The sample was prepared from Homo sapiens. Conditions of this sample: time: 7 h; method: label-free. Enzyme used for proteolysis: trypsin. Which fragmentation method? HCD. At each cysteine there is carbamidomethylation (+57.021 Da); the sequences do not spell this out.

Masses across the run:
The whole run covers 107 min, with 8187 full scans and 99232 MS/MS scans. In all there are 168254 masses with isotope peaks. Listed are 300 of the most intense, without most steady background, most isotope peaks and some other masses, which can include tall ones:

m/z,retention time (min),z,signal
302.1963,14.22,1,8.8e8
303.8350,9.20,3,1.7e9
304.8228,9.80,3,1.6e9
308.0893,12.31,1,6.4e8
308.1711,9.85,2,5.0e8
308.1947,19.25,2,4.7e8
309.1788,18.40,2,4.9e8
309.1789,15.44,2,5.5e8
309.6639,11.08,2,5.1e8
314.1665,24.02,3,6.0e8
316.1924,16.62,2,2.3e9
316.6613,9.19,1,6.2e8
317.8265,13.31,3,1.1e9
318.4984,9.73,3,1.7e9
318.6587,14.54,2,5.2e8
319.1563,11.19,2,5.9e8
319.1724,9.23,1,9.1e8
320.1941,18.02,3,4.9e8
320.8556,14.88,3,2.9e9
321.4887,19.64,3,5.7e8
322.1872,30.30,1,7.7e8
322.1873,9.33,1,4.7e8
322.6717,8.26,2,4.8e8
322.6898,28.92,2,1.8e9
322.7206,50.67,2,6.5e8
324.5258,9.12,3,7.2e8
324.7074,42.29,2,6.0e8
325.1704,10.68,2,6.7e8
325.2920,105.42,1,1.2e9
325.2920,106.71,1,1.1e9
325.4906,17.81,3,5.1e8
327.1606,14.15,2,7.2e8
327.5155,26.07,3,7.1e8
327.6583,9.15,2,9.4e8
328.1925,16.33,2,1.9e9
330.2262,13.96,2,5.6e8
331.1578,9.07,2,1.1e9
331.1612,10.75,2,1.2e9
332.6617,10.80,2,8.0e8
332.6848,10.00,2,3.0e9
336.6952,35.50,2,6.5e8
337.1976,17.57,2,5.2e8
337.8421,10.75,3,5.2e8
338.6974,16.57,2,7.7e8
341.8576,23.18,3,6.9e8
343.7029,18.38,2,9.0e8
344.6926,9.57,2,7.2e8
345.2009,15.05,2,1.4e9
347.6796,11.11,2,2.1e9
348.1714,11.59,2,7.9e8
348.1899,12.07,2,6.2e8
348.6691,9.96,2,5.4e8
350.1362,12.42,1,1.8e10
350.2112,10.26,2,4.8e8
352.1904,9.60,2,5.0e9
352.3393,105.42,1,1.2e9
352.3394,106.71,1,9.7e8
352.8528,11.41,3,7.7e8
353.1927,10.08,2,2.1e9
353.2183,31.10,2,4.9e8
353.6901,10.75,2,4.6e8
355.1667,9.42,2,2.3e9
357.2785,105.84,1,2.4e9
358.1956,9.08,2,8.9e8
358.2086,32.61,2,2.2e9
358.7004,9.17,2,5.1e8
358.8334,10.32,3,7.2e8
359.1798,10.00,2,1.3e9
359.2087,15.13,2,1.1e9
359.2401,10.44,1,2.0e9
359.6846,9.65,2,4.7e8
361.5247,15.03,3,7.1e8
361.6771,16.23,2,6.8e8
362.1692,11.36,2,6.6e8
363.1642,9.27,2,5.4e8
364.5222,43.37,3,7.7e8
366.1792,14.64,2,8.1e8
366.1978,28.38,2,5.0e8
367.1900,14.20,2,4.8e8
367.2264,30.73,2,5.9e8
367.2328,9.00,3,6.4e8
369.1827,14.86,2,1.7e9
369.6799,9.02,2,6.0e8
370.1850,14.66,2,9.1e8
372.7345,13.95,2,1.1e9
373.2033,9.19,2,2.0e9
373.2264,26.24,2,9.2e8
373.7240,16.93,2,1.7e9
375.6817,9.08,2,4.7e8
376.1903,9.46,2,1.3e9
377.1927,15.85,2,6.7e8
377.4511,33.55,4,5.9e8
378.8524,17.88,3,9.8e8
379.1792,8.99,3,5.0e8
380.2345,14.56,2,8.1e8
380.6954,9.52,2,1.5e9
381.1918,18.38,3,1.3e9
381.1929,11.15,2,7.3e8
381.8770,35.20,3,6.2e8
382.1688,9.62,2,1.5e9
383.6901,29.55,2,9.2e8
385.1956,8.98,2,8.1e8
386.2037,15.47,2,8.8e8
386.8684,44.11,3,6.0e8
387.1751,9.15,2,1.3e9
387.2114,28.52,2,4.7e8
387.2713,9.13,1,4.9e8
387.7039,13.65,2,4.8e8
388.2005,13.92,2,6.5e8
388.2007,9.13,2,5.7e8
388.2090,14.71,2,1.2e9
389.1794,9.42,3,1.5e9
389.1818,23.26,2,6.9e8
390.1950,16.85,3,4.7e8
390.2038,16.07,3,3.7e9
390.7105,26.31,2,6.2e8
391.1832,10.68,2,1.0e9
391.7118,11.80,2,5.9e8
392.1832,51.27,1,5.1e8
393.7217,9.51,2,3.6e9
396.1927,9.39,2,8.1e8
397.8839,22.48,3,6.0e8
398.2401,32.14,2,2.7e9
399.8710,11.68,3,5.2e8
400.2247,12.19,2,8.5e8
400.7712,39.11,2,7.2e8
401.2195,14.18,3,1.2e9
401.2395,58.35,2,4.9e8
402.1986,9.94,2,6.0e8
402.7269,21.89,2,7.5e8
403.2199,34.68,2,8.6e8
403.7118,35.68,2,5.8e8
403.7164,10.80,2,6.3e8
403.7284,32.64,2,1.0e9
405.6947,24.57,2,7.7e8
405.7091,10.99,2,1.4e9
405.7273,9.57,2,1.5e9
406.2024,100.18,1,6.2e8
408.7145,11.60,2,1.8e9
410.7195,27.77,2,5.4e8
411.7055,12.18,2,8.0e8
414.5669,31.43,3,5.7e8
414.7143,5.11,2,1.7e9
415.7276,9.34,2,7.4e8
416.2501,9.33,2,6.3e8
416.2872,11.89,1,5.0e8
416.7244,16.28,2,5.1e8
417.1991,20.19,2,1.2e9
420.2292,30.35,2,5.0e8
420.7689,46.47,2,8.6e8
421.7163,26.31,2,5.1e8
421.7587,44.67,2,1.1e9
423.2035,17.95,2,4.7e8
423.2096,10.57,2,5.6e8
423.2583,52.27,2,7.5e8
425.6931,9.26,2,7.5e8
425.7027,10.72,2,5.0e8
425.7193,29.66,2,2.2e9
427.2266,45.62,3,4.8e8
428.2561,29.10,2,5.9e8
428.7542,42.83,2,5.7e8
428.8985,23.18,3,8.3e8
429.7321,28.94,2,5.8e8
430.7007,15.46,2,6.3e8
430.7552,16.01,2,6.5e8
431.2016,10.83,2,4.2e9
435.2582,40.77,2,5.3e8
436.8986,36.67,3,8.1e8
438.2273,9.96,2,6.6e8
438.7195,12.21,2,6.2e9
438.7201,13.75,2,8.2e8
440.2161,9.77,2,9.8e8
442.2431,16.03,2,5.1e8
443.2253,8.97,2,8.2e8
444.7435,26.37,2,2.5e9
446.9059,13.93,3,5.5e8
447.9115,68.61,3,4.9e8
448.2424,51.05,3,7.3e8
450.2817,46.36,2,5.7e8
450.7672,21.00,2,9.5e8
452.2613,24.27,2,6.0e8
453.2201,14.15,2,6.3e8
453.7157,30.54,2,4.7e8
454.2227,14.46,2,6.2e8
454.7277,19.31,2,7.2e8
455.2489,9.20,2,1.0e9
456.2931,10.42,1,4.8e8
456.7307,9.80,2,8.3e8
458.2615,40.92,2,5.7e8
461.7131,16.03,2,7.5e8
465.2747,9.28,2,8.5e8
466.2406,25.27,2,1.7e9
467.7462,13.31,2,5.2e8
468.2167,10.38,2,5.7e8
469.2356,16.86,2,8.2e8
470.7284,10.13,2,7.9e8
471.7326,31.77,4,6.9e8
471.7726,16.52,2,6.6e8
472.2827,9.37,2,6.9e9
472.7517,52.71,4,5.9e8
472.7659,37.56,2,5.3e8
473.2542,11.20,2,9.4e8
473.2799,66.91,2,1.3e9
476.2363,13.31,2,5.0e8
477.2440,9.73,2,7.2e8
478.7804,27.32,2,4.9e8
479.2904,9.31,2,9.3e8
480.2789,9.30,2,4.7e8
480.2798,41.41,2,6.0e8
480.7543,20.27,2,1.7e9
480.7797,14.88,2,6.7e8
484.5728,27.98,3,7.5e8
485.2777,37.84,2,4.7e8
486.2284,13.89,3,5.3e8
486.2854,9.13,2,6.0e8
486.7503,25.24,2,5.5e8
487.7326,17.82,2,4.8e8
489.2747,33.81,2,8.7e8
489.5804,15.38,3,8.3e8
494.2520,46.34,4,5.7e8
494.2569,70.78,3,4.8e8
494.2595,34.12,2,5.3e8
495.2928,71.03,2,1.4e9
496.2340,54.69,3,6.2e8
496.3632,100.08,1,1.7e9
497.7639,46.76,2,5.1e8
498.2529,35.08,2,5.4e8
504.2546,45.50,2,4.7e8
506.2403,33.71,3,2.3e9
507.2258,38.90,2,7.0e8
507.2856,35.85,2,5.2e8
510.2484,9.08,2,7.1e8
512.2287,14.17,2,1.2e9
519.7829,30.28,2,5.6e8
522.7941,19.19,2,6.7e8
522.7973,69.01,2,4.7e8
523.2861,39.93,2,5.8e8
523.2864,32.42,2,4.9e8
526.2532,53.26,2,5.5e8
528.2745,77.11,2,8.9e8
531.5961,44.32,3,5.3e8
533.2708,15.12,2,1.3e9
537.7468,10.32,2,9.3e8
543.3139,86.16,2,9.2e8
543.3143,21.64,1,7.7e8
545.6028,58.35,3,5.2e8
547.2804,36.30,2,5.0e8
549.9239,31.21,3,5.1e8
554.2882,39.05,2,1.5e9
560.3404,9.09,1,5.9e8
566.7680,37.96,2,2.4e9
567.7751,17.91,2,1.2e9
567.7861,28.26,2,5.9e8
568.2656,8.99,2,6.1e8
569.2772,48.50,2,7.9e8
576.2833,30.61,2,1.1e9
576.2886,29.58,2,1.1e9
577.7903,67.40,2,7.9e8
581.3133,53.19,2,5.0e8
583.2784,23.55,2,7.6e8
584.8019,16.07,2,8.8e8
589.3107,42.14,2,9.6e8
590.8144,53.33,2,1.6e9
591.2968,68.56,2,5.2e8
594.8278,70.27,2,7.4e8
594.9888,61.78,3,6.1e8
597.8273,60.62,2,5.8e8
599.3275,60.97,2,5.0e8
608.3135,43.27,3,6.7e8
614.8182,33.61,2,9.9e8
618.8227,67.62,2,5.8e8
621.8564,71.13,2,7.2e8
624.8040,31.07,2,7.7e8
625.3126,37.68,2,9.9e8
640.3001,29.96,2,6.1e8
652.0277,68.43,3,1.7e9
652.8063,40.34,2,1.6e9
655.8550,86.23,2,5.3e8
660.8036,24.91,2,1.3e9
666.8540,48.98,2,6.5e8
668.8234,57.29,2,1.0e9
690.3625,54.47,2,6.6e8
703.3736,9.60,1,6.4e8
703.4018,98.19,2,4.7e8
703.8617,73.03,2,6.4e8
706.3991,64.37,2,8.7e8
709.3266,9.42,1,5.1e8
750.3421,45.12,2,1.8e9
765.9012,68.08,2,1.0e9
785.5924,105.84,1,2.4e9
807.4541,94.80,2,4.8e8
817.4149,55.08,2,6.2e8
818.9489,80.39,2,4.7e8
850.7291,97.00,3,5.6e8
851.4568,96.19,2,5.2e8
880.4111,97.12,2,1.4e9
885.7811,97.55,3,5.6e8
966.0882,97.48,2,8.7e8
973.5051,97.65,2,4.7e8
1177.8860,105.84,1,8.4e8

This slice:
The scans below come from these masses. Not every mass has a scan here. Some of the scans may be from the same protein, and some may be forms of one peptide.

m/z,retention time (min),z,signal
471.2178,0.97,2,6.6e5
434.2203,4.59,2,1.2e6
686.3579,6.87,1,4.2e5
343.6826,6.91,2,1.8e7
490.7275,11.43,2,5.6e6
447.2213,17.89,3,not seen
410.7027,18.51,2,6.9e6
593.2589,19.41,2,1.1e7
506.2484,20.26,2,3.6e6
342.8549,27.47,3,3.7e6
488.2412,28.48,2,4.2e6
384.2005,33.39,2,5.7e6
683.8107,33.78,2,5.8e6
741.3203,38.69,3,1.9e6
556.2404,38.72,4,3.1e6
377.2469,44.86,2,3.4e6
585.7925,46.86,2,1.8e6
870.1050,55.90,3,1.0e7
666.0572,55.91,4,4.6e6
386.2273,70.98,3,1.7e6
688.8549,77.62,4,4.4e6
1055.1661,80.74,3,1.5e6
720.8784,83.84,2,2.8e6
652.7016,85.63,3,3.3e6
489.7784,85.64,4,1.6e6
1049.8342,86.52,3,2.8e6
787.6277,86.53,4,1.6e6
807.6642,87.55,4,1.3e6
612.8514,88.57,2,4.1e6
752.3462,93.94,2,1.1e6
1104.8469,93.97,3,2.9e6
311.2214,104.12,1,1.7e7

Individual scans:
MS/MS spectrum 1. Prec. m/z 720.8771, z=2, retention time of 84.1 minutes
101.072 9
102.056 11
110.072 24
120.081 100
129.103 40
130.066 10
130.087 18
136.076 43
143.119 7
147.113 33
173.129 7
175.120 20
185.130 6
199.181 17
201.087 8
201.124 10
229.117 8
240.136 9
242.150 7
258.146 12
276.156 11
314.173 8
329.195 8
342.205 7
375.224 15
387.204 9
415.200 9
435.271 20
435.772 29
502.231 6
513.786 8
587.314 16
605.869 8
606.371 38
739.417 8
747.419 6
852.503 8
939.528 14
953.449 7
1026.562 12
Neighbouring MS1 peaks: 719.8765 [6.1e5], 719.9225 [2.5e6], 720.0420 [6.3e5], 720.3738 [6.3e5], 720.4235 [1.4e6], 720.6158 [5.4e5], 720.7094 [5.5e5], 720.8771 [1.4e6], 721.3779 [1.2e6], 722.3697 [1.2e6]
Best match: (-17.03)-QGVFSSLNHIVEK
ID confidence: confident
Peak labels: 147.11 [y1]; 276.16 [y2]; 375.22 [y3]; 739.42 [y6]; 852.50 [y7]; 939.53 [y8]; 1026.56 [y9]; 513.79 [y9++]; 587.31 [y10++]; 415.20 [b4]; 502.23 [b5]; 953.45 [b9]; 129.10 [y1-H2O]; 130.09 [y1-NH3]; 258.15 [y2-H2O]; 240.14 [a3]; 387.20 [a4]; 173.13 [SL-CO internal]; 201.12 [SL internal]; 229.12 [VE internal]; 342.21 [IVE internal]; 101.07 [Q immonium]; 102.06 [E immonium]; 110.07 [H immonium]; 120.08 [F immonium]

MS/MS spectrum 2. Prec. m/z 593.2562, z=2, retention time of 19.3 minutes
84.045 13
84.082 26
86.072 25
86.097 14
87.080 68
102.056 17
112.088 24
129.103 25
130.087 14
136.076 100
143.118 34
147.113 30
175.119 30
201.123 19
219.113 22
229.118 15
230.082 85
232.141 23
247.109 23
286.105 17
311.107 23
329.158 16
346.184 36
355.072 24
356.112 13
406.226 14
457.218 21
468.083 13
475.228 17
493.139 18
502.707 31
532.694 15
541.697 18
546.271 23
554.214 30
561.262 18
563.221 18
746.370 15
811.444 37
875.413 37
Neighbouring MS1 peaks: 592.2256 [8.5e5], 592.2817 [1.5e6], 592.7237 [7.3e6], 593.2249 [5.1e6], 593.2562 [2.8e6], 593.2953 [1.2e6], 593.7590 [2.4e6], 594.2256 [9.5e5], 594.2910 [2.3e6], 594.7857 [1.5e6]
Best match: YM(+15.99)EENDQLK
ID confidence: fairly confident
Peak labels: 147.11 [y1]; 746.37 [y6]; 875.41 [y7]; 311.11 [b2]; 129.10 [y1-H2O]; 130.09 [y1-NH3]; 247.11 [b2-CH4SO]; 561.26 [prec-CH4SO++]; 84.05 [E-H2O immonium]; 84.08 [K-NH3 immonium]; 86.10 [L/I immonium]; 102.06 [E immonium]; 136.08 [Y immonium]

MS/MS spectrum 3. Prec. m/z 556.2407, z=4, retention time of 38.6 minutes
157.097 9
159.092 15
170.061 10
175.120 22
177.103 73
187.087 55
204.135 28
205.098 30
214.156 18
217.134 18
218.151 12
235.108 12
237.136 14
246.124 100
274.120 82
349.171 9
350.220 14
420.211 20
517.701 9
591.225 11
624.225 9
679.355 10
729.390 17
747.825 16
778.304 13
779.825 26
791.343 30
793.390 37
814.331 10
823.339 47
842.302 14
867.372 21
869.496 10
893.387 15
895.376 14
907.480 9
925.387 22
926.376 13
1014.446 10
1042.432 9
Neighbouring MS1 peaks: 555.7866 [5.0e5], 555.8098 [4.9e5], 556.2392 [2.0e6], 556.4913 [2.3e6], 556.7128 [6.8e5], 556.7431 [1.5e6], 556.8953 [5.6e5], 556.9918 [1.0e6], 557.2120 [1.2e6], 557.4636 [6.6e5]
Best match: SWVGFSGGQHHTVCM(+15.99)DSEGK
ID confidence: fairly confident
Peak labels: 204.14 [y2]; 420.21 [y4]; 842.30 [y7]; 1042.43 [y9]; 779.83 [y14++]; 823.34 [y15++]; 925.39 [y17++]; 274.12 [b2]; 778.30 [y7-CH4SO]; 747.83 [y14-CH4SO++]; 791.34 [y15-CH4SO++]; 814.33 [y15-H2O++]; 893.39 [y17-CH4SO++]; 246.12 [a2]; 157.10 [VG internal]; 177.10 [GF-CO internal]; 205.10 [GF internal]; 235.11 [FS internal]; 159.09 [W immonium]

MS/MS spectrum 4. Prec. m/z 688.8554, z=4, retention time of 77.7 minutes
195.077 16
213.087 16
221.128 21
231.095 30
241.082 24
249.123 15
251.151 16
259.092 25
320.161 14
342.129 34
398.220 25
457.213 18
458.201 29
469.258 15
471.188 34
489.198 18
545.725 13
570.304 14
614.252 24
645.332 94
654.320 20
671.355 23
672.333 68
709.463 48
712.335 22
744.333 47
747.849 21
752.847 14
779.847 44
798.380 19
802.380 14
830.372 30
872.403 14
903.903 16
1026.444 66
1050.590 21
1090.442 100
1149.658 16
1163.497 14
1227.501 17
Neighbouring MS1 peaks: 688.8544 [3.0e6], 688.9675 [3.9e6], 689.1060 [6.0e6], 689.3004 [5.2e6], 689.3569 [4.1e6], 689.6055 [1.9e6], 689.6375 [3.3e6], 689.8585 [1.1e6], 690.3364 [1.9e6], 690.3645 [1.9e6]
Best match: KPALVSIPEDVVQAEAGGM(+15.99)HTVCLSK
ID confidence: tentative
Peak labels: 752.85 [y14++]; 802.38 [y15++]; 709.46 [b7]; 1050.59 [b10]; 1149.66 [b11]; 744.33 [y14-NH3++]

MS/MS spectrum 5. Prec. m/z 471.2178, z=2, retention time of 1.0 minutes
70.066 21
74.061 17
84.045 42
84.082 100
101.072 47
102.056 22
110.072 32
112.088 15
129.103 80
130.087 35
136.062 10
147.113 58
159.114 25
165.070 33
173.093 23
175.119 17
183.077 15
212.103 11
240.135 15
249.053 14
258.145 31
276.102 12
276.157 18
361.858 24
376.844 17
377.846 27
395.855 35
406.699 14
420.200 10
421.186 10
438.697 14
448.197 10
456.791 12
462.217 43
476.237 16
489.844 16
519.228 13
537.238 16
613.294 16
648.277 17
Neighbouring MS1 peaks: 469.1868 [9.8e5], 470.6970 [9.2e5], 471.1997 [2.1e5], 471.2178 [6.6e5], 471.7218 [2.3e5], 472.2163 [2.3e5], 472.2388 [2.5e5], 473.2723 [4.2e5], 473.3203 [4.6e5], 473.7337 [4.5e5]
Best match: EAQHAEEK
ID confidence: confident
Peak labels: 147.11 [y1]; 276.16 [y2]; 476.24 [y4]; 613.29 [y5]; 406.70 [y7++]; 537.24 [b5]; 129.10 [y1-H2O]; 130.09 [y1-NH3]; 258.15 [y2-H2O]; 183.08 [b2-H2O]; 448.20 [b4-H2O]; 519.23 [b5-H2O]; 648.28 [b6-H2O]; 102.06 [a1]; 173.09 [a2]; 462.22 [prec-H2O++]; 84.05 [E-H2O immonium]; 84.08 [K-NH3 immonium]; 101.07 [Q immonium]; 110.07 [H immonium]

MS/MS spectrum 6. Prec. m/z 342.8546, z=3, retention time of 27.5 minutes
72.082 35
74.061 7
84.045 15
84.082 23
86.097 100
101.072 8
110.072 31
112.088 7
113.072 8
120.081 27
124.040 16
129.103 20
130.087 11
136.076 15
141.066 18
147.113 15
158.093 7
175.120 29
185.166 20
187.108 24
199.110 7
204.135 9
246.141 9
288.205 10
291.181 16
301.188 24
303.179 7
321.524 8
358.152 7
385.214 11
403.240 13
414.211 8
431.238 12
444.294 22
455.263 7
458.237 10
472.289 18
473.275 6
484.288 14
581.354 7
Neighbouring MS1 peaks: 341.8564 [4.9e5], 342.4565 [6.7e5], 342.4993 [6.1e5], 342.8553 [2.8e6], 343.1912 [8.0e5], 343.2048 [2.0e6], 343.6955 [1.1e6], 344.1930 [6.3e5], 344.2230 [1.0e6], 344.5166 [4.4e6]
Best match: GM(+15.99)QLHGVLR
ID confidence: fairly confident
Peak labels: 175.12 [y1]; 288.21 [y2]; 444.29 [y4]; 581.35 [y5]; 291.18 [y5++]; 158.09 [y1-NH3]; 403.24 [y7-NH3++]; 141.07 [b2-CH4SO]; 321.52 [prec-CH4SO+++]; 72.08 [V immonium]; 84.05 [Q-NH3 immonium]; 86.10 [L/I immonium]; 101.07 [Q immonium]; 110.07 [H immonium]; 112.09 [R-NH3 immonium]

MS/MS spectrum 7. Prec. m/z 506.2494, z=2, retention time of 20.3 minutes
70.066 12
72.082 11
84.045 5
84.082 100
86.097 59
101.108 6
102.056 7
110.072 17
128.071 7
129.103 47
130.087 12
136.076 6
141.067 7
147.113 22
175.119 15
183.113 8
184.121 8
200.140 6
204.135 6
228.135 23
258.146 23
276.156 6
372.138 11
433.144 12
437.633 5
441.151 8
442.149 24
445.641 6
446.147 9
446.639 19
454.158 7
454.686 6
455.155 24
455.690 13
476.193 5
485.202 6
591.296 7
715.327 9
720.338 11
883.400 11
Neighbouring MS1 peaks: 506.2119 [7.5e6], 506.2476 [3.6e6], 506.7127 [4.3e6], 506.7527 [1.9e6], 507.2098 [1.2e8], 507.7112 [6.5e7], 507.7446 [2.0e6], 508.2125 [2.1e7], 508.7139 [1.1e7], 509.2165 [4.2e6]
Best match: KYEAVMDR
ID confidence: fairly confident
Peak labels: 175.12 [y1]; 591.30 [y5]; 720.34 [y6]; 883.40 [y7]; 101.11 [a1]; 72.08 [V immonium]; 84.05 [E-H2O immonium]; 84.08 [K-NH3 immonium]; 102.06 [E immonium]; 136.08 [Y immonium]

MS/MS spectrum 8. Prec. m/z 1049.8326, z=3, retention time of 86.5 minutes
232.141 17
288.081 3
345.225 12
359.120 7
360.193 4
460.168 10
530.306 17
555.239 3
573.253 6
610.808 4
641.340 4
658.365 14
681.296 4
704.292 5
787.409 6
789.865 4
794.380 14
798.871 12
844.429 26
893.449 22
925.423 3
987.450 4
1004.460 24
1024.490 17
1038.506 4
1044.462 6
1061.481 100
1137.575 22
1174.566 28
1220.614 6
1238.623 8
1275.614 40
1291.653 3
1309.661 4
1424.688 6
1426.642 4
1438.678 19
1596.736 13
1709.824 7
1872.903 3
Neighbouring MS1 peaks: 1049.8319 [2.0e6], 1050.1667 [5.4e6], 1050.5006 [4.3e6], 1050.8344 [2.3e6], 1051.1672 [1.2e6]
Best match: VASGNDHLVMLTADGDLYTLGCGEQGQLGR
ID confidence: confident
Peak labels: 232.14 [y2]; 345.23 [y3]; 530.31 [y5]; 658.37 [y6]; 787.41 [y7]; 844.43 [y8]; 1004.46 [y9]; 1061.48 [y10]; 1174.57 [y11]; 1275.61 [y12]; 1438.68 [y13]; 681.30 [b7]; 794.38 [b8]; 893.45 [b9]; 1024.49 [b10]; 1137.58 [b11]; 1238.62 [b12]; 1309.66 [b13]; 1424.69 [b14]; 1596.74 [b16]; 798.87 [b16++]; 1709.82 [b17]; 641.34 [y6-NH3]; 1044.46 [y10-NH3]; 1220.61 [b12-H2O]; 610.81 [b12-H2O++]; 1291.65 [b13-H2O]; 789.87 [b16-H2O++]; 288.08 [DGD internal]; 359.12 [ADGD internal]

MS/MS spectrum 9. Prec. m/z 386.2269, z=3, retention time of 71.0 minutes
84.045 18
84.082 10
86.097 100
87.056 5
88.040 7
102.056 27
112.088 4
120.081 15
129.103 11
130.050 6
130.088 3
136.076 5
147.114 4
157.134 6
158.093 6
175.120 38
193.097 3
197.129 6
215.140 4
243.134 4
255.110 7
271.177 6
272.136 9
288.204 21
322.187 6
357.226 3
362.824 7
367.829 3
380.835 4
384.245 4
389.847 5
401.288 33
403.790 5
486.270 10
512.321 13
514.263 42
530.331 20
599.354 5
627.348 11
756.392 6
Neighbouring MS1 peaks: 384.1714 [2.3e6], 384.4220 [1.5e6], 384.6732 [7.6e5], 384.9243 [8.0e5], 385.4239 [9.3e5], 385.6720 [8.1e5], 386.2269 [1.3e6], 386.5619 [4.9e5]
Best match: DRLELELLR
ID confidence: confident
Peak labels: 175.12 [y1]; 288.20 [y2]; 401.29 [y3]; 530.33 [y4]; 272.14 [b2]; 514.26 [b4]; 627.35 [b5]; 756.39 [b6]; 158.09 [y1-NH3]; 271.18 [y2-NH3]; 512.32 [y4-H2O]; 255.11 [b2-NH3]; 88.04 [a1]; 357.23 [a3]; 486.27 [a4]; 599.35 [a5]; 215.14 [LE-CO internal]; 243.13 [LE internal]; 84.05 [E-H2O immonium]; 86.10 [L/I immonium]; 102.06 [E immonium]; 112.09 [R-NH3 immonium]

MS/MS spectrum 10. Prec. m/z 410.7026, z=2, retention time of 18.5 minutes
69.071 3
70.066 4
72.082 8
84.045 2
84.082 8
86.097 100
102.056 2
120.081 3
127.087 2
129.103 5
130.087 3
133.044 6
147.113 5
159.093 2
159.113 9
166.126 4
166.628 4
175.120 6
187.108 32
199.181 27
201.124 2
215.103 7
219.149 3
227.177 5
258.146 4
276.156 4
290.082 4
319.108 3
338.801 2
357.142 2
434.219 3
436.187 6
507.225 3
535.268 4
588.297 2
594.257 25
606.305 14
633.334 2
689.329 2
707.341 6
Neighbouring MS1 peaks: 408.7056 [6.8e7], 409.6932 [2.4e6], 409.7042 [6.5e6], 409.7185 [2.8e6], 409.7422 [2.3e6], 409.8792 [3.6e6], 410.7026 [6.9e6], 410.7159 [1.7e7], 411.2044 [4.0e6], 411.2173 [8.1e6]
Best match: DVATVCR
ID confidence: fairly confident
Peak labels: 175.12 [y1]; 434.22 [y3]; 535.27 [y4]; 606.31 [y5]; 215.10 [b2]; 588.30 [y5-H2O]; 187.11 [a2]; 258.15 [a3]; 72.08 [V immonium]; 133.04 [C(cam) immonium]

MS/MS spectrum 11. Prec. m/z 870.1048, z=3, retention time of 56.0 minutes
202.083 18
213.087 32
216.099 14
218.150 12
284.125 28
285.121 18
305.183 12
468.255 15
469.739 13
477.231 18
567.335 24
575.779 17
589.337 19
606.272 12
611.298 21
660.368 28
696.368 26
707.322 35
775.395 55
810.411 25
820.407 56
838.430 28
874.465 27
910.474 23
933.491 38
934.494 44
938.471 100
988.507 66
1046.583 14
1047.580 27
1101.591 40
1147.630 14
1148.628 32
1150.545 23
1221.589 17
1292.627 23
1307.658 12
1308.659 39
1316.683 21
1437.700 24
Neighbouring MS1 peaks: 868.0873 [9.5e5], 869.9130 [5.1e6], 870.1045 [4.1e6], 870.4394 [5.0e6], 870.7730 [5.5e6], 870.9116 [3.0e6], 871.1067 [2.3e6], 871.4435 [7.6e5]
Best match: RPDVVENQPDAASQLNVDASGNLAK
ID confidence: confident
Peak labels: 218.15 [y2]; 589.34 [y6]; 660.37 [y7]; 775.40 [y8]; 874.47 [y9]; 988.51 [y10]; 1101.59 [y11]; 1316.68 [y13]; 468.26 [b4]; 696.37 [b6]; 810.41 [b7]; 938.47 [b8]; 469.74 [b8++]; 1150.55 [b10]; 575.78 [b10++]; 1221.59 [b11]; 611.30 [b11++]; 1292.63 [b12]; 910.47 [a8]; 213.09 [PD internal]; 216.10 [SQ internal]; 284.13 [PDA internal]

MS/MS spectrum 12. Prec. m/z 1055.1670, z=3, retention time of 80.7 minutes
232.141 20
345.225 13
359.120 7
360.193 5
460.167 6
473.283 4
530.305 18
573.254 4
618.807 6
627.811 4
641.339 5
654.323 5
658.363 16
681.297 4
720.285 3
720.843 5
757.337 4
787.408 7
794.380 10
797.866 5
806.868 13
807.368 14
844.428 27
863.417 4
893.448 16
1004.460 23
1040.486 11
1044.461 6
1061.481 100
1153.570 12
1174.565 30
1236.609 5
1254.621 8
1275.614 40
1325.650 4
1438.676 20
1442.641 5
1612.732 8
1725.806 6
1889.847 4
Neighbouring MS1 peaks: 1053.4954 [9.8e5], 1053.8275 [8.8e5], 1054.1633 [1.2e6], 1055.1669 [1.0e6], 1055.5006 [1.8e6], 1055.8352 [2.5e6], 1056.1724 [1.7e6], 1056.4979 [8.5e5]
Against scan 8, the neutral mass is about 16.00 Da heavier. Shared peaks include scan 8's y6, y7, y8, y9, y10, y11, y12 and y13. Shifted by that mass: scan 8's b10 to 1040.49, b11 to 1153.57, b12 to 1254.62, b13 to 1325.65, b16 to 1612.73.
Best match: VASGNDHLVM(+15.99)LTADGDLYTLGCGEQGQLGR
ID confidence: confident
Peak labels: 232.14 [y2]; 345.23 [y3]; 473.28 [y4]; 530.31 [y5]; 658.36 [y6]; 787.41 [y7]; 844.43 [y8]; 1004.46 [y9]; 1061.48 [y10]; 1174.57 [y11]; 1275.61 [y12]; 1438.68 [y13]; 681.30 [b7]; 794.38 [b8]; 893.45 [b9]; 1040.49 [b10]; 1153.57 [b11]; 1254.62 [b12]; 627.81 [b12++]; 1325.65 [b13]; 720.84 [b14++]; 1612.73 [b16]; 806.87 [b16++]; 1725.81 [b17]; 863.42 [b17++]; 641.34 [y6-NH3]; 1044.46 [y10-NH3]; 1236.61 [b12-H2O]; 618.81 [b12-H2O++]; 654.32 [b13-H2O++]; 797.87 [b16-H2O++]; 359.12 [ADGD internal]; 360.19 [LVM(+15.99) internal]; 807.37 [b16++ 13C]

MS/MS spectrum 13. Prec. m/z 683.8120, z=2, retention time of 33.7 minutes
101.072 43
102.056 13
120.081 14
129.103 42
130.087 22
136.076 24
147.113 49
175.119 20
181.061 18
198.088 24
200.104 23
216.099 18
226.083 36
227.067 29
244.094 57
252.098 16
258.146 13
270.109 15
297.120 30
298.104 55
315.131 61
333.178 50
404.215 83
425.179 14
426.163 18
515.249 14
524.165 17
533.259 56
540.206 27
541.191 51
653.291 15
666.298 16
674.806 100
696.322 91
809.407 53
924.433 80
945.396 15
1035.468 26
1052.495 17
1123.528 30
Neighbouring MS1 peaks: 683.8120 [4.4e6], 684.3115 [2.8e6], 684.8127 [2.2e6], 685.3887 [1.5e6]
Best match: QDAQDLYEAGEK
ID confidence: confident
Peak labels: 147.11 [y1]; 333.18 [y3]; 404.22 [y4]; 533.26 [y5]; 696.32 [y6]; 809.41 [y7]; 924.43 [y8]; 1052.50 [y9]; 1123.53 [y10]; 244.09 [b2]; 315.13 [b3]; 129.10 [y1-H2O]; 130.09 [y1-NH3]; 258.15 [y2-H2O]; 515.25 [y5-H2O]; 1035.47 [y9-NH3]; 226.08 [b2-H2O]; 227.07 [b2-NH3]; 297.12 [b3-H2O]; 298.10 [b3-NH3]; 425.18 [b4-H2O]; 426.16 [b4-NH3]; 540.21 [b5-H2O]; 541.19 [b5-NH3]; 653.29 [b6-H2O]; 945.40 [b8-H2O]; 101.07 [a1]; 216.10 [a2]; 674.81 [prec-H2O++]; 200.10 [AQ internal]; 102.06 [E immonium]; 136.08 [Y immonium]

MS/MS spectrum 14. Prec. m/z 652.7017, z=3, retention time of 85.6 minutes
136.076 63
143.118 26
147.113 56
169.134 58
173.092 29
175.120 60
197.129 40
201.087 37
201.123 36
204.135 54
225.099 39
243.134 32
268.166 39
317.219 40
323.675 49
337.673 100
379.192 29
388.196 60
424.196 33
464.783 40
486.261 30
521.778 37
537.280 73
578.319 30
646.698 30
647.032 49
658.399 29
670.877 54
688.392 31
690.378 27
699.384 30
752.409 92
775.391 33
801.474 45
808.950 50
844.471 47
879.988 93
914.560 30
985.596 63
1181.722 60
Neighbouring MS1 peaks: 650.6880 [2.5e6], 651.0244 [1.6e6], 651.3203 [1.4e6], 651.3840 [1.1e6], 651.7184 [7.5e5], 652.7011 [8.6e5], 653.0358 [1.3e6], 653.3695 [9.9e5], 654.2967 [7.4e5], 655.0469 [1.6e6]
Best match: HSAQIHTPVAIIELELGK
ID confidence: confident
Peak labels: 147.11 [y1]; 204.14 [y2]; 317.22 [y3]; 688.39 [y6]; 801.47 [y7]; 914.56 [y8]; 985.60 [y9]; 1181.72 [y11]; 225.10 [b2]; 424.20 [b4]; 537.28 [b5]; 337.67 [b6++]; 775.39 [b7]; 388.20 [b7++]; 486.26 [b9++]; 521.78 [b10++]; 578.32 [b11++]; 699.38 [b13++]; 379.19 [b7-H2O++]; 690.38 [b13-H2O++]; 646.70 [prec-H2O+++]; 647.03 [prec-NH3+++]; 169.13 [PV-CO internal]; 197.13 [PV internal]; 243.13 [IE internal]; 268.17 [PVA internal]

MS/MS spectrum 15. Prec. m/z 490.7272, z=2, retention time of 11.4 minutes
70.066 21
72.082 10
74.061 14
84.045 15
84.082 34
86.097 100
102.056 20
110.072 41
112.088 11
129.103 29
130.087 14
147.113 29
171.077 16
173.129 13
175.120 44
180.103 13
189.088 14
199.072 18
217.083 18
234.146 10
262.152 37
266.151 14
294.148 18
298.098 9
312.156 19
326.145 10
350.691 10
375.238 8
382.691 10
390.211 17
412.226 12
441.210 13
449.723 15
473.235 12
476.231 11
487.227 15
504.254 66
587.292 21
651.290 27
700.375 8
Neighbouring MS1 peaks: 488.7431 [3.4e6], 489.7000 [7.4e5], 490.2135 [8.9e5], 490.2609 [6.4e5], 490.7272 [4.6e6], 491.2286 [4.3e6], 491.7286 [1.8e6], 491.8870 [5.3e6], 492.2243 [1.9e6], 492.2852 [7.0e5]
Best match: ESLM(+15.99)NQSR
ID confidence: confident
Peak labels: 175.12 [y1]; 262.15 [y2]; 390.21 [y3]; 504.25 [y4]; 651.29 [y5]; 326.15 [y5++]; 382.69 [y6++]; 217.08 [b2]; 487.23 [y4-NH3]; 587.29 [y5-CH4SO]; 294.15 [y5-CH4SO++]; 700.38 [y6-CH4SO]; 350.69 [y6-CH4SO++]; 199.07 [b2-H2O]; 312.16 [b3-H2O]; 102.06 [a1]; 189.09 [a2]; 84.05 [E-H2O immonium]; 86.10 [L/I immonium]; 112.09 [R-NH3 immonium]

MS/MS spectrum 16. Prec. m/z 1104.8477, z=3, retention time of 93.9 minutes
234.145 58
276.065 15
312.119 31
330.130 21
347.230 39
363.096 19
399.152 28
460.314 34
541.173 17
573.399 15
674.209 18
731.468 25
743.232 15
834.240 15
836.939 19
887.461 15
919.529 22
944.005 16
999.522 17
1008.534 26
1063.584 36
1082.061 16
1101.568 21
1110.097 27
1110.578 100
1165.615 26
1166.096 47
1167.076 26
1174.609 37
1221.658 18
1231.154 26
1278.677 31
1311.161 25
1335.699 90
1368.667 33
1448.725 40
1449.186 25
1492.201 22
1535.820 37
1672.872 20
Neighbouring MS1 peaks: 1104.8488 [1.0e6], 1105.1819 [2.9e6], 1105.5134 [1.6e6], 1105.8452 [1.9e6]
Best match: EAESCDCLQGFQ(+0.98)LTHSLGGGTGSGMGTLLISK
ID confidence: fairly confident
Peak labels: 234.15 [y2]; 347.23 [y3]; 460.31 [y4]; 573.40 [y5]; 731.47 [y7]; 919.53 [y9]; 1063.58 [y11]; 1221.66 [y13]; 1278.68 [y14]; 1335.70 [y15]; 1535.82 [y17]; 1672.87 [y18]; 836.94 [y18++]; 887.46 [y19++]; 944.01 [y20++]; 1008.53 [y21++]; 1082.06 [y22++]; 1110.58 [y23++]; 1174.61 [y24++]; 1231.15 [y25++]; 1311.16 [y26++]; 1368.67 [y27++]; 1492.20 [y29++]; 330.13 [b3]; 999.52 [y21-H2O++]; 1101.57 [y23-H2O++]; 1166.10 [y24-NH3++]; 312.12 [b3-H2O]; 399.15 [b4-H2O]; 674.21 [b6-H2O]; 834.24 [b7-H2O]; 276.07 [CD internal]; 363.10 [SCD internal]

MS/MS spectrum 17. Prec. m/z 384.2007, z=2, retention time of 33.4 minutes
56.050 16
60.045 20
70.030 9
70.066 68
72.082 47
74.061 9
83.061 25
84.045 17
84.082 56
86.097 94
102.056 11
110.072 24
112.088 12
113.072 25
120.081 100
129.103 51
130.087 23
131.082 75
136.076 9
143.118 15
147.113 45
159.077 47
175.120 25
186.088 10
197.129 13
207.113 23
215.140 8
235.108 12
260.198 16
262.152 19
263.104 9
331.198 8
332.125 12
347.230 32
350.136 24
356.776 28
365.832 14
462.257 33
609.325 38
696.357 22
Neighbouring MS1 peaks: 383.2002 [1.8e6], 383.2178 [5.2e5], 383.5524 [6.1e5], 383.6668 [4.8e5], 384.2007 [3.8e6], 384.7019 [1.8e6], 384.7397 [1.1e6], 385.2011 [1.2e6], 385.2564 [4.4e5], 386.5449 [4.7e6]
Best match: ASFDSLK
ID confidence: confident
Peak labels: 147.11 [y1]; 260.20 [y2]; 347.23 [y3]; 462.26 [y4]; 609.33 [y5]; 696.36 [y6]; 159.08 [b2]; 129.10 [y1-H2O]; 130.09 [y1-NH3]; 131.08 [a2]; 207.11 [SF-CO internal]; 235.11 [SF internal]; 263.10 [FD internal]; 332.13 [SFD-H2O internal]; 350.14 [SFD internal]; 60.05 [S immonium]; 84.08 [K-NH3 immonium]; 86.10 [L/I immonium]; 120.08 [F immonium]

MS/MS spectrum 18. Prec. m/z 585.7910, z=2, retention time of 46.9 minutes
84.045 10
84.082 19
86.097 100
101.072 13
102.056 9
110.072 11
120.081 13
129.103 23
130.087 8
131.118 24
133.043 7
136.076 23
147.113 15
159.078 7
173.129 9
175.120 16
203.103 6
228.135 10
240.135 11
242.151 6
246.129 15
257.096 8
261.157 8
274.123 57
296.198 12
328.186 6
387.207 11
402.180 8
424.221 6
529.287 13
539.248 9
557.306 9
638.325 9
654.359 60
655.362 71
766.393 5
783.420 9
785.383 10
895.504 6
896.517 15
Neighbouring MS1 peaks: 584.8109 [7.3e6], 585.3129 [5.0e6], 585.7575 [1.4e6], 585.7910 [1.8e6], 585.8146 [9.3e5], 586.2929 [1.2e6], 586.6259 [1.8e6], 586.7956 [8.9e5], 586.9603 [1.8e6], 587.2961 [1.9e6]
Best match: ASVQFVDYNK
ID confidence: confident
Peak labels: 147.11 [y1]; 261.16 [y2]; 424.22 [y3]; 539.25 [y4]; 785.38 [y6]; 159.08 [b2]; 129.10 [y1-H2O]; 130.09 [y1-NH3]; 240.14 [b3-H2O]; 84.05 [Q-NH3 immonium]; 84.08 [K-NH3 immonium]; 101.07 [Q immonium]; 120.08 [F immonium]; 136.08 [Y immonium]
Another precursor seems to contribute: ICLQPPPTSR/2 at m/z 584.81, with 175.12 [y1]; 274.12 [b2]; 387.21 [b3]; 557.31 [y5]; 654.36 [y6]; 895.50 [y8]

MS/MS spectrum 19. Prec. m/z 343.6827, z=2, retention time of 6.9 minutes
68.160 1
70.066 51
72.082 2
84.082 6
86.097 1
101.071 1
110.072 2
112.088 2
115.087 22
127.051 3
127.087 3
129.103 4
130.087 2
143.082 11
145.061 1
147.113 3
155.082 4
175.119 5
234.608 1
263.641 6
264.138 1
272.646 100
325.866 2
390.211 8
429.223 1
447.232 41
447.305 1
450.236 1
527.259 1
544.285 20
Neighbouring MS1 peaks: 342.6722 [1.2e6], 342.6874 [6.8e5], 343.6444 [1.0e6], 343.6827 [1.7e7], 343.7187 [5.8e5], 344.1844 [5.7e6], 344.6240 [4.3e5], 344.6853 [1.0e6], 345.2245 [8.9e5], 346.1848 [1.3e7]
Best match: AAPGSQR
ID confidence: fairly confident
Peak labels: 175.12 [y1]; 390.21 [y3]; 447.23 [y4]; 544.29 [y5]; 272.65 [y5++]; 143.08 [b2]; 429.22 [y4-H2O]; 527.26 [y5-NH3]; 263.64 [y5-H2O++]; 115.09 [a2]; 127.05 [GS-H2O internal]; 127.09 [PG-CO internal]; 145.06 [GS internal]; 155.08 [PG internal]; 70.07 [P immonium]; 101.07 [Q immonium]; 112.09 [R-NH3 immonium]

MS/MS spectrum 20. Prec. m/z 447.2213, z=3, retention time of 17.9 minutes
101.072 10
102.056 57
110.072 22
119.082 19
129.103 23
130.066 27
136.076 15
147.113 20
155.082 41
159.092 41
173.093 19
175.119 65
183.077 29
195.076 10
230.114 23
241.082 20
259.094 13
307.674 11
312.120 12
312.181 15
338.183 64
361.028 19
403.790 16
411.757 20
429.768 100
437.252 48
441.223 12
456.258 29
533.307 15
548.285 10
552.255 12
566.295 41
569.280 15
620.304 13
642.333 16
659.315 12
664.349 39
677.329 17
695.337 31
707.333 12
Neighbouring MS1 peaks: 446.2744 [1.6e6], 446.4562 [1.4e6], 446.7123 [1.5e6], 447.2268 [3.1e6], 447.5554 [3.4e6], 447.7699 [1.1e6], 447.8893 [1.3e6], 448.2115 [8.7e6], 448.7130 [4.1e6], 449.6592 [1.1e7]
Best match: VRAEWEQEHR
ID confidence: confident
Peak labels: 175.12 [y1]; 312.18 [y2]; 441.22 [y3]; 569.28 [y4]; 456.26 [b4]; 642.33 [b5]; 552.26 [y4-NH3]; 101.07 [Q immonium]; 102.06 [E immonium]; 110.07 [H immonium]; 159.09 [W immonium]

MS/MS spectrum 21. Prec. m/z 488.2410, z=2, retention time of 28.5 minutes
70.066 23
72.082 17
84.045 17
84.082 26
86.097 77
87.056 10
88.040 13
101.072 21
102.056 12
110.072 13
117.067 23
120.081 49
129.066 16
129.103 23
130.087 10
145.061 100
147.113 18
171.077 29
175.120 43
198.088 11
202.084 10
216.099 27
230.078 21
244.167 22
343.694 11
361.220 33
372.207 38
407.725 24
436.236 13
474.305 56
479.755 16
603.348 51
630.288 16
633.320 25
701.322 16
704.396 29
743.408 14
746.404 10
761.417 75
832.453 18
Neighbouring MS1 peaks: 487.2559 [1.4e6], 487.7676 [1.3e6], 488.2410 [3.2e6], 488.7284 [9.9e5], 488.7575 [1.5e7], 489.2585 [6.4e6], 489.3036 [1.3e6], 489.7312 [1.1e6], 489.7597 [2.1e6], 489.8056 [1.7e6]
Best match: NDLTEVER
ID confidence: fairly confident
Peak labels: 175.12 [y1]; 633.32 [y5]; 746.40 [y6]; 230.08 [b2]; 87.06 [a1]; 202.08 [a2]; 72.08 [V immonium]; 84.05 [E-H2O immonium]; 86.10 [L/I immonium]; 88.04 [D immonium]; 102.06 [E immonium]
Another precursor seems to contribute: SGAGTELSVR/2 at m/z 488.76, with 145.06 [b2]; 216.10 [b3]; 361.22 [y3]; 474.31 [y4]; 603.35 [y5]; 704.40 [y6]; 761.42 [y7]; 832.45 [y8]

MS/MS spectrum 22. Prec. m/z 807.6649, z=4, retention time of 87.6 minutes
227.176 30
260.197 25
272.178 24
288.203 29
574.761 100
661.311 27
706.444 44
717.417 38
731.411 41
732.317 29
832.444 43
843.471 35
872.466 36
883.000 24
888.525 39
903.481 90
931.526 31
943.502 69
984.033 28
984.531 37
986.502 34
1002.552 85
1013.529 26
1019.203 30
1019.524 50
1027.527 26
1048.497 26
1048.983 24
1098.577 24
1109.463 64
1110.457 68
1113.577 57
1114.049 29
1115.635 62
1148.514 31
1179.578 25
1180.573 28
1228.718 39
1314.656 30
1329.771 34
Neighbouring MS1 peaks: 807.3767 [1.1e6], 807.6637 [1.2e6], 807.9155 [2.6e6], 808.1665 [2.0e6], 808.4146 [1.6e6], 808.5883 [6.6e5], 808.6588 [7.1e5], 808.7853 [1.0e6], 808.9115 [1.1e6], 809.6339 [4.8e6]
Best match: TAVID(-18.01)HHNYDISDLGQHTLIVADTENLLK
ID confidence: doubtful
Runners-up: TAVIDHHNYD(-18.01)ISDLGQHTLIVADTENLLK [doubtful]
Same sequence; the site is what is uncertain.
Peak labels (top candidate): 260.20 [y2]; 717.42 [y6]; 832.44 [y7]; 903.48 [y8]; 1002.55 [y9]; 1115.64 [y10]; 1228.72 [y11]; 1329.77 [y12]; 883.00 [y16++]; 984.03 [y18++]; 1019.20 [y27+++]; 1148.51 [b10]; 574.76 [b10++]; 984.53 [y9-H2O]; 1048.50 [b19-NH3++]; 227.18 [LI internal]

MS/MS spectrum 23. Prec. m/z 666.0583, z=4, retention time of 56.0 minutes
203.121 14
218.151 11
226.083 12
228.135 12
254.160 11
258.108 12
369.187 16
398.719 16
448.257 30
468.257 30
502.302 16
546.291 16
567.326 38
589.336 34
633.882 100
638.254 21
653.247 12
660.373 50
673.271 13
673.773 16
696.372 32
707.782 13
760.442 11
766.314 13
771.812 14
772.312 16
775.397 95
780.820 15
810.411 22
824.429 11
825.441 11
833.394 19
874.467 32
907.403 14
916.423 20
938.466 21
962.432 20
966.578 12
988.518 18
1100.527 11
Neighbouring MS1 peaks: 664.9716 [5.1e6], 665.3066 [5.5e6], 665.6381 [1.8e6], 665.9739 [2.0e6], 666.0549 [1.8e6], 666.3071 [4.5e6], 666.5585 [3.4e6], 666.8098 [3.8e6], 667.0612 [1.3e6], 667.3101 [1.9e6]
Compared with scan 11, this peptide measures about 52.91 Da heavier. Shared peaks include that scan's b7, b8, y2, y6, y7, y8, y9 and y10.
Best match: RPDVVENQPDAASQLNVDASGNLAK, carrying an iron(III) ion in place of three protons (+52.911 Da) at an undetermined site
ID confidence: fairly confident
Peak labels: 218.15 [y2]; 502.30 [y5]; 589.34 [y6]; 660.37 [y7]; 775.40 [y8]; 874.47 [y9]; 988.52 [y10]; 254.16 [b2]; 369.19 [b3]; 468.26 [b4]; 567.33 [b5]; 696.37 [b6]; 810.41 [b7]; 938.47 [b8]; 673.27 [b12++]; 780.82 [b14++]; 707.78 [b13-H2O++]; 771.81 [b14-H2O++]; 772.31 [b14-NH3++]; 228.14 [LN internal]; 673.77 [b12++ 13C]

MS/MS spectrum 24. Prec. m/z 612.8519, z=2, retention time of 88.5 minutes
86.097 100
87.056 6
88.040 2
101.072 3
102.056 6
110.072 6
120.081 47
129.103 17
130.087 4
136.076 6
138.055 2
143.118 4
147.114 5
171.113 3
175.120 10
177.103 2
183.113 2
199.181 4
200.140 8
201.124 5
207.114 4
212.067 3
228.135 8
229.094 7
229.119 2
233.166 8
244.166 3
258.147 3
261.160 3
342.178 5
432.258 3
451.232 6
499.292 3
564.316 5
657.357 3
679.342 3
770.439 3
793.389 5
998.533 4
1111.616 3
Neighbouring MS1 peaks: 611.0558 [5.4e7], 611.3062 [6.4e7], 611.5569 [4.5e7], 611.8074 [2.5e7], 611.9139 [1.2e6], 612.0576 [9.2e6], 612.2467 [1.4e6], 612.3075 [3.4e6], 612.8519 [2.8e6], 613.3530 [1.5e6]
Best match: unidentified

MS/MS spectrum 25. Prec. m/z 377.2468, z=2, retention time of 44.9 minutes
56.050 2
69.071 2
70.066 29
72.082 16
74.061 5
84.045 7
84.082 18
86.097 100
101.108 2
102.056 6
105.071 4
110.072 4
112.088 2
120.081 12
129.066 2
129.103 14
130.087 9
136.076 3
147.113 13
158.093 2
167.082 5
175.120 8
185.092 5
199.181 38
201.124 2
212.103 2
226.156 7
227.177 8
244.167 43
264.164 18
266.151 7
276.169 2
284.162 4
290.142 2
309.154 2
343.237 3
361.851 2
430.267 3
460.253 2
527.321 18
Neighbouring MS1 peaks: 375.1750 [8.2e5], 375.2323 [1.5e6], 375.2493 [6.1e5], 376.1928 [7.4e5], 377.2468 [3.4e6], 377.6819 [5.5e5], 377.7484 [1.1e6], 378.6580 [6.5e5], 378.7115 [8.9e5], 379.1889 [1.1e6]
Best match: ILPSVPK
ID confidence: fairly confident
Peak labels: 147.11 [y1]; 244.17 [y2]; 343.24 [y3]; 430.27 [y4]; 527.32 [y5]; 264.16 [y5++]; 227.18 [b2]; 129.10 [y1-H2O]; 130.09 [y1-NH3]; 226.16 [y2-H2O]; 199.18 [a2]; 167.08 [PS-H2O internal]; 185.09 [PS internal]; 266.15 [PSV-H2O internal]; 284.16 [PSV internal]; 70.07 [P immonium]; 72.08 [V immonium]; 84.08 [K-NH3 immonium]; 86.10 [L/I immonium]; 101.11 [K immonium]

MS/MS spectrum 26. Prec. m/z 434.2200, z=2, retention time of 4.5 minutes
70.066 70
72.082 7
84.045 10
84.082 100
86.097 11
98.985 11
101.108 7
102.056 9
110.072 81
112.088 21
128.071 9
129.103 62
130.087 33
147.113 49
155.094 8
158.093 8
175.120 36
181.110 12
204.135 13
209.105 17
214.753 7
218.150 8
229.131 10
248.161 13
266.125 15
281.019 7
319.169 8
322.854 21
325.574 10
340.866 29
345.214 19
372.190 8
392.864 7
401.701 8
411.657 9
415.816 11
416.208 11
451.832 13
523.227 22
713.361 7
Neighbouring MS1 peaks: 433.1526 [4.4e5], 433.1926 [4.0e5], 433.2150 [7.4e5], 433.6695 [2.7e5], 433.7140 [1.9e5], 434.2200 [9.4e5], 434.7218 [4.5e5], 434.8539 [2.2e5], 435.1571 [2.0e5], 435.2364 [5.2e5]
Best match: HQQEPTK
ID confidence: confident
Peak labels: 147.11 [y1]; 248.16 [y2]; 345.21 [y3]; 266.13 [b2]; 523.23 [b4]; 129.10 [y1-H2O]; 130.09 [y1-NH3]; 70.07 [P immonium]; 84.05 [E-H2O immonium]; 84.08 [K-NH3 immonium]; 101.11 [K immonium]; 102.06 [E immonium]; 110.07 [H immonium]

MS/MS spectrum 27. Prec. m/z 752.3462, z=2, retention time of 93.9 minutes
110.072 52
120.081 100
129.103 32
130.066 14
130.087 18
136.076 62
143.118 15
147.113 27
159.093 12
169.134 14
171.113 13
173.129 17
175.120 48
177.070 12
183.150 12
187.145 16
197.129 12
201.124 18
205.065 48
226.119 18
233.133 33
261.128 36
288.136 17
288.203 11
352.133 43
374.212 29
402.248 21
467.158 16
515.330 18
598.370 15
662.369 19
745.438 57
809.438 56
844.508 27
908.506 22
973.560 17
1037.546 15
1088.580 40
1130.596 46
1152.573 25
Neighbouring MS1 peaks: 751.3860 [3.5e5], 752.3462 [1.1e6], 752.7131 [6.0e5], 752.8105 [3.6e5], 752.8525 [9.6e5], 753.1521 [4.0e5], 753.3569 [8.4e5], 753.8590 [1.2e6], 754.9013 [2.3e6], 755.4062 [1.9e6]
Best match: M(+15.99)GFDEVFM(+15.99)INLR
ID confidence: fairly confident
Peak labels: 175.12 [y1]; 288.20 [y2]; 402.25 [y3]; 515.33 [y4]; 662.37 [y5]; 809.44 [y6]; 908.51 [y7]; 1037.55 [y8]; 1152.57 [y9]; 205.07 [b2]; 352.13 [b3]; 467.16 [b4]; 598.37 [y5-CH4SO]; 745.44 [y6-CH4SO]; 844.51 [y7-CH4SO]; 1088.58 [y9-CH4SO]; 288.14 [b3-CH4SO]; 177.07 [a2]; 233.13 [M(+15.99)I-CO internal]; 261.13 [M(+15.99)I internal]; 120.08 [F immonium]

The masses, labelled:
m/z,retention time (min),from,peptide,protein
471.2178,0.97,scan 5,EAQHAEEK,BICD2
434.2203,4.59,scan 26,HQQEPTK,VPS35L
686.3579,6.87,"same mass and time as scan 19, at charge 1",AAPGSQR,DDOST (or a close relative)
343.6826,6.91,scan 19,AAPGSQR,DDOST (or a close relative)
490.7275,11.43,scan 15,ESLM(+15.99)NQSR,COMMD1
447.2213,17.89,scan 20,VRAEWEQEHR,PSTPIP1
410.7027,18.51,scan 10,DVATVCR,MAT2B
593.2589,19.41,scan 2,YM(+15.99)EENDQLK,BCAP31
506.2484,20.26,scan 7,KYEAVMDR,PSTPIP1
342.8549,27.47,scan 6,GM(+15.99)QLHGVLR,ESYT1
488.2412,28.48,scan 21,NDLTEVER,PSME4
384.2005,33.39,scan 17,ASFDSLK,PSTPIP1
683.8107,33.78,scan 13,QDAQDLYEAGEK,ANXA4
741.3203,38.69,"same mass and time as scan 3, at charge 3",SWVGFSGGQHHTVCM(+15.99)DSEGK,RCC1
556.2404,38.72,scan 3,SWVGFSGGQHHTVCM(+15.99)DSEGK,RCC1
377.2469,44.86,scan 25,ILPSVPK,PTGS1
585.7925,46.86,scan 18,ASVQFVDYNK,PLCB2
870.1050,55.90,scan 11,RPDVVENQPDAASQLNVDASGNLAK,MAT2B
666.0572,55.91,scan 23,"RPDVVENQPDAASQLNVDASGNLAK plus an iron(III) ion in place of three protons (+52.911 Da), site not determined",MAT2B
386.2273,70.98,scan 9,DRLELELLR,PLCB2
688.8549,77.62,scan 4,KPALVSIPEDVVQAEAGGM(+15.99)HTVCLSK (uncertain),"RCC1, if the peptide is right"
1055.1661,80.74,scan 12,VASGNDHLVM(+15.99)LTADGDLYTLGCGEQGQLGR,RCC1
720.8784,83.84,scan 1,(-17.03)-QGVFSSLNHIVEK,INTS3
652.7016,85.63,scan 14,HSAQIHTPVAIIELELGK,COMMD1
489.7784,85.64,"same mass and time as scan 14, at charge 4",HSAQIHTPVAIIELELGK,COMMD1
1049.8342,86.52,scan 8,VASGNDHLVMLTADGDLYTLGCGEQGQLGR,RCC1
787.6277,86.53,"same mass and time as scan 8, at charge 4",VASGNDHLVMLTADGDLYTLGCGEQGQLGR,RCC1
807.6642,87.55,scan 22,TAVID(-18.01)HHNYDISDLGQHTLIVADTENLLK (only a guess),"DDOST, if the peptide is right"
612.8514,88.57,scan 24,no label,-
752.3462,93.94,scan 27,M(+15.99)GFDEVFM(+15.99)INLR,COLGALT1
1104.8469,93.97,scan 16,EAESCDCLQGFQ(+0.98)LTHSLGGGTGSGMGTLLISK,TUBB4B (or a close relative)
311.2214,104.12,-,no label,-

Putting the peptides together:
- Scans 3, 8 and 12: 2 peptides of Regulator of chromosome condensation (RCC1, P18754). These scans cover residues 177-206 and 295-314 of its 421 residues. Scan 4 may belong here too.
- Scans 7, 17 and 20: 3 peptides of Proline-serine-threonine phosphatase-interacting protein 1 (PSTPIP1, O43586). These scans cover residues 75-81, 118-125 and 201-210 of its 416 residues.
- Scans 9 and 18: 2 peptides of 1-phosphatidylinositol 4,5-bisphosphate phosphodiesterase beta-2 (PLCB2, Q00722). These scans cover residues 588-597 and 985-993 of its 1185 residues.
- Scans 10, 11 and 23: 2 peptides of Methionine adenosyltransferase 2 subunit beta (MAT2B, Q9NZL9). These scans cover residues 98-122 and 226-232 of its 334 residues.
- Scans 14 and 15: 2 peptides of COMM domain-containing protein 1 (COMMD1, Q8N668). These scans cover residues 107-114 and 134-151 of its 190 residues.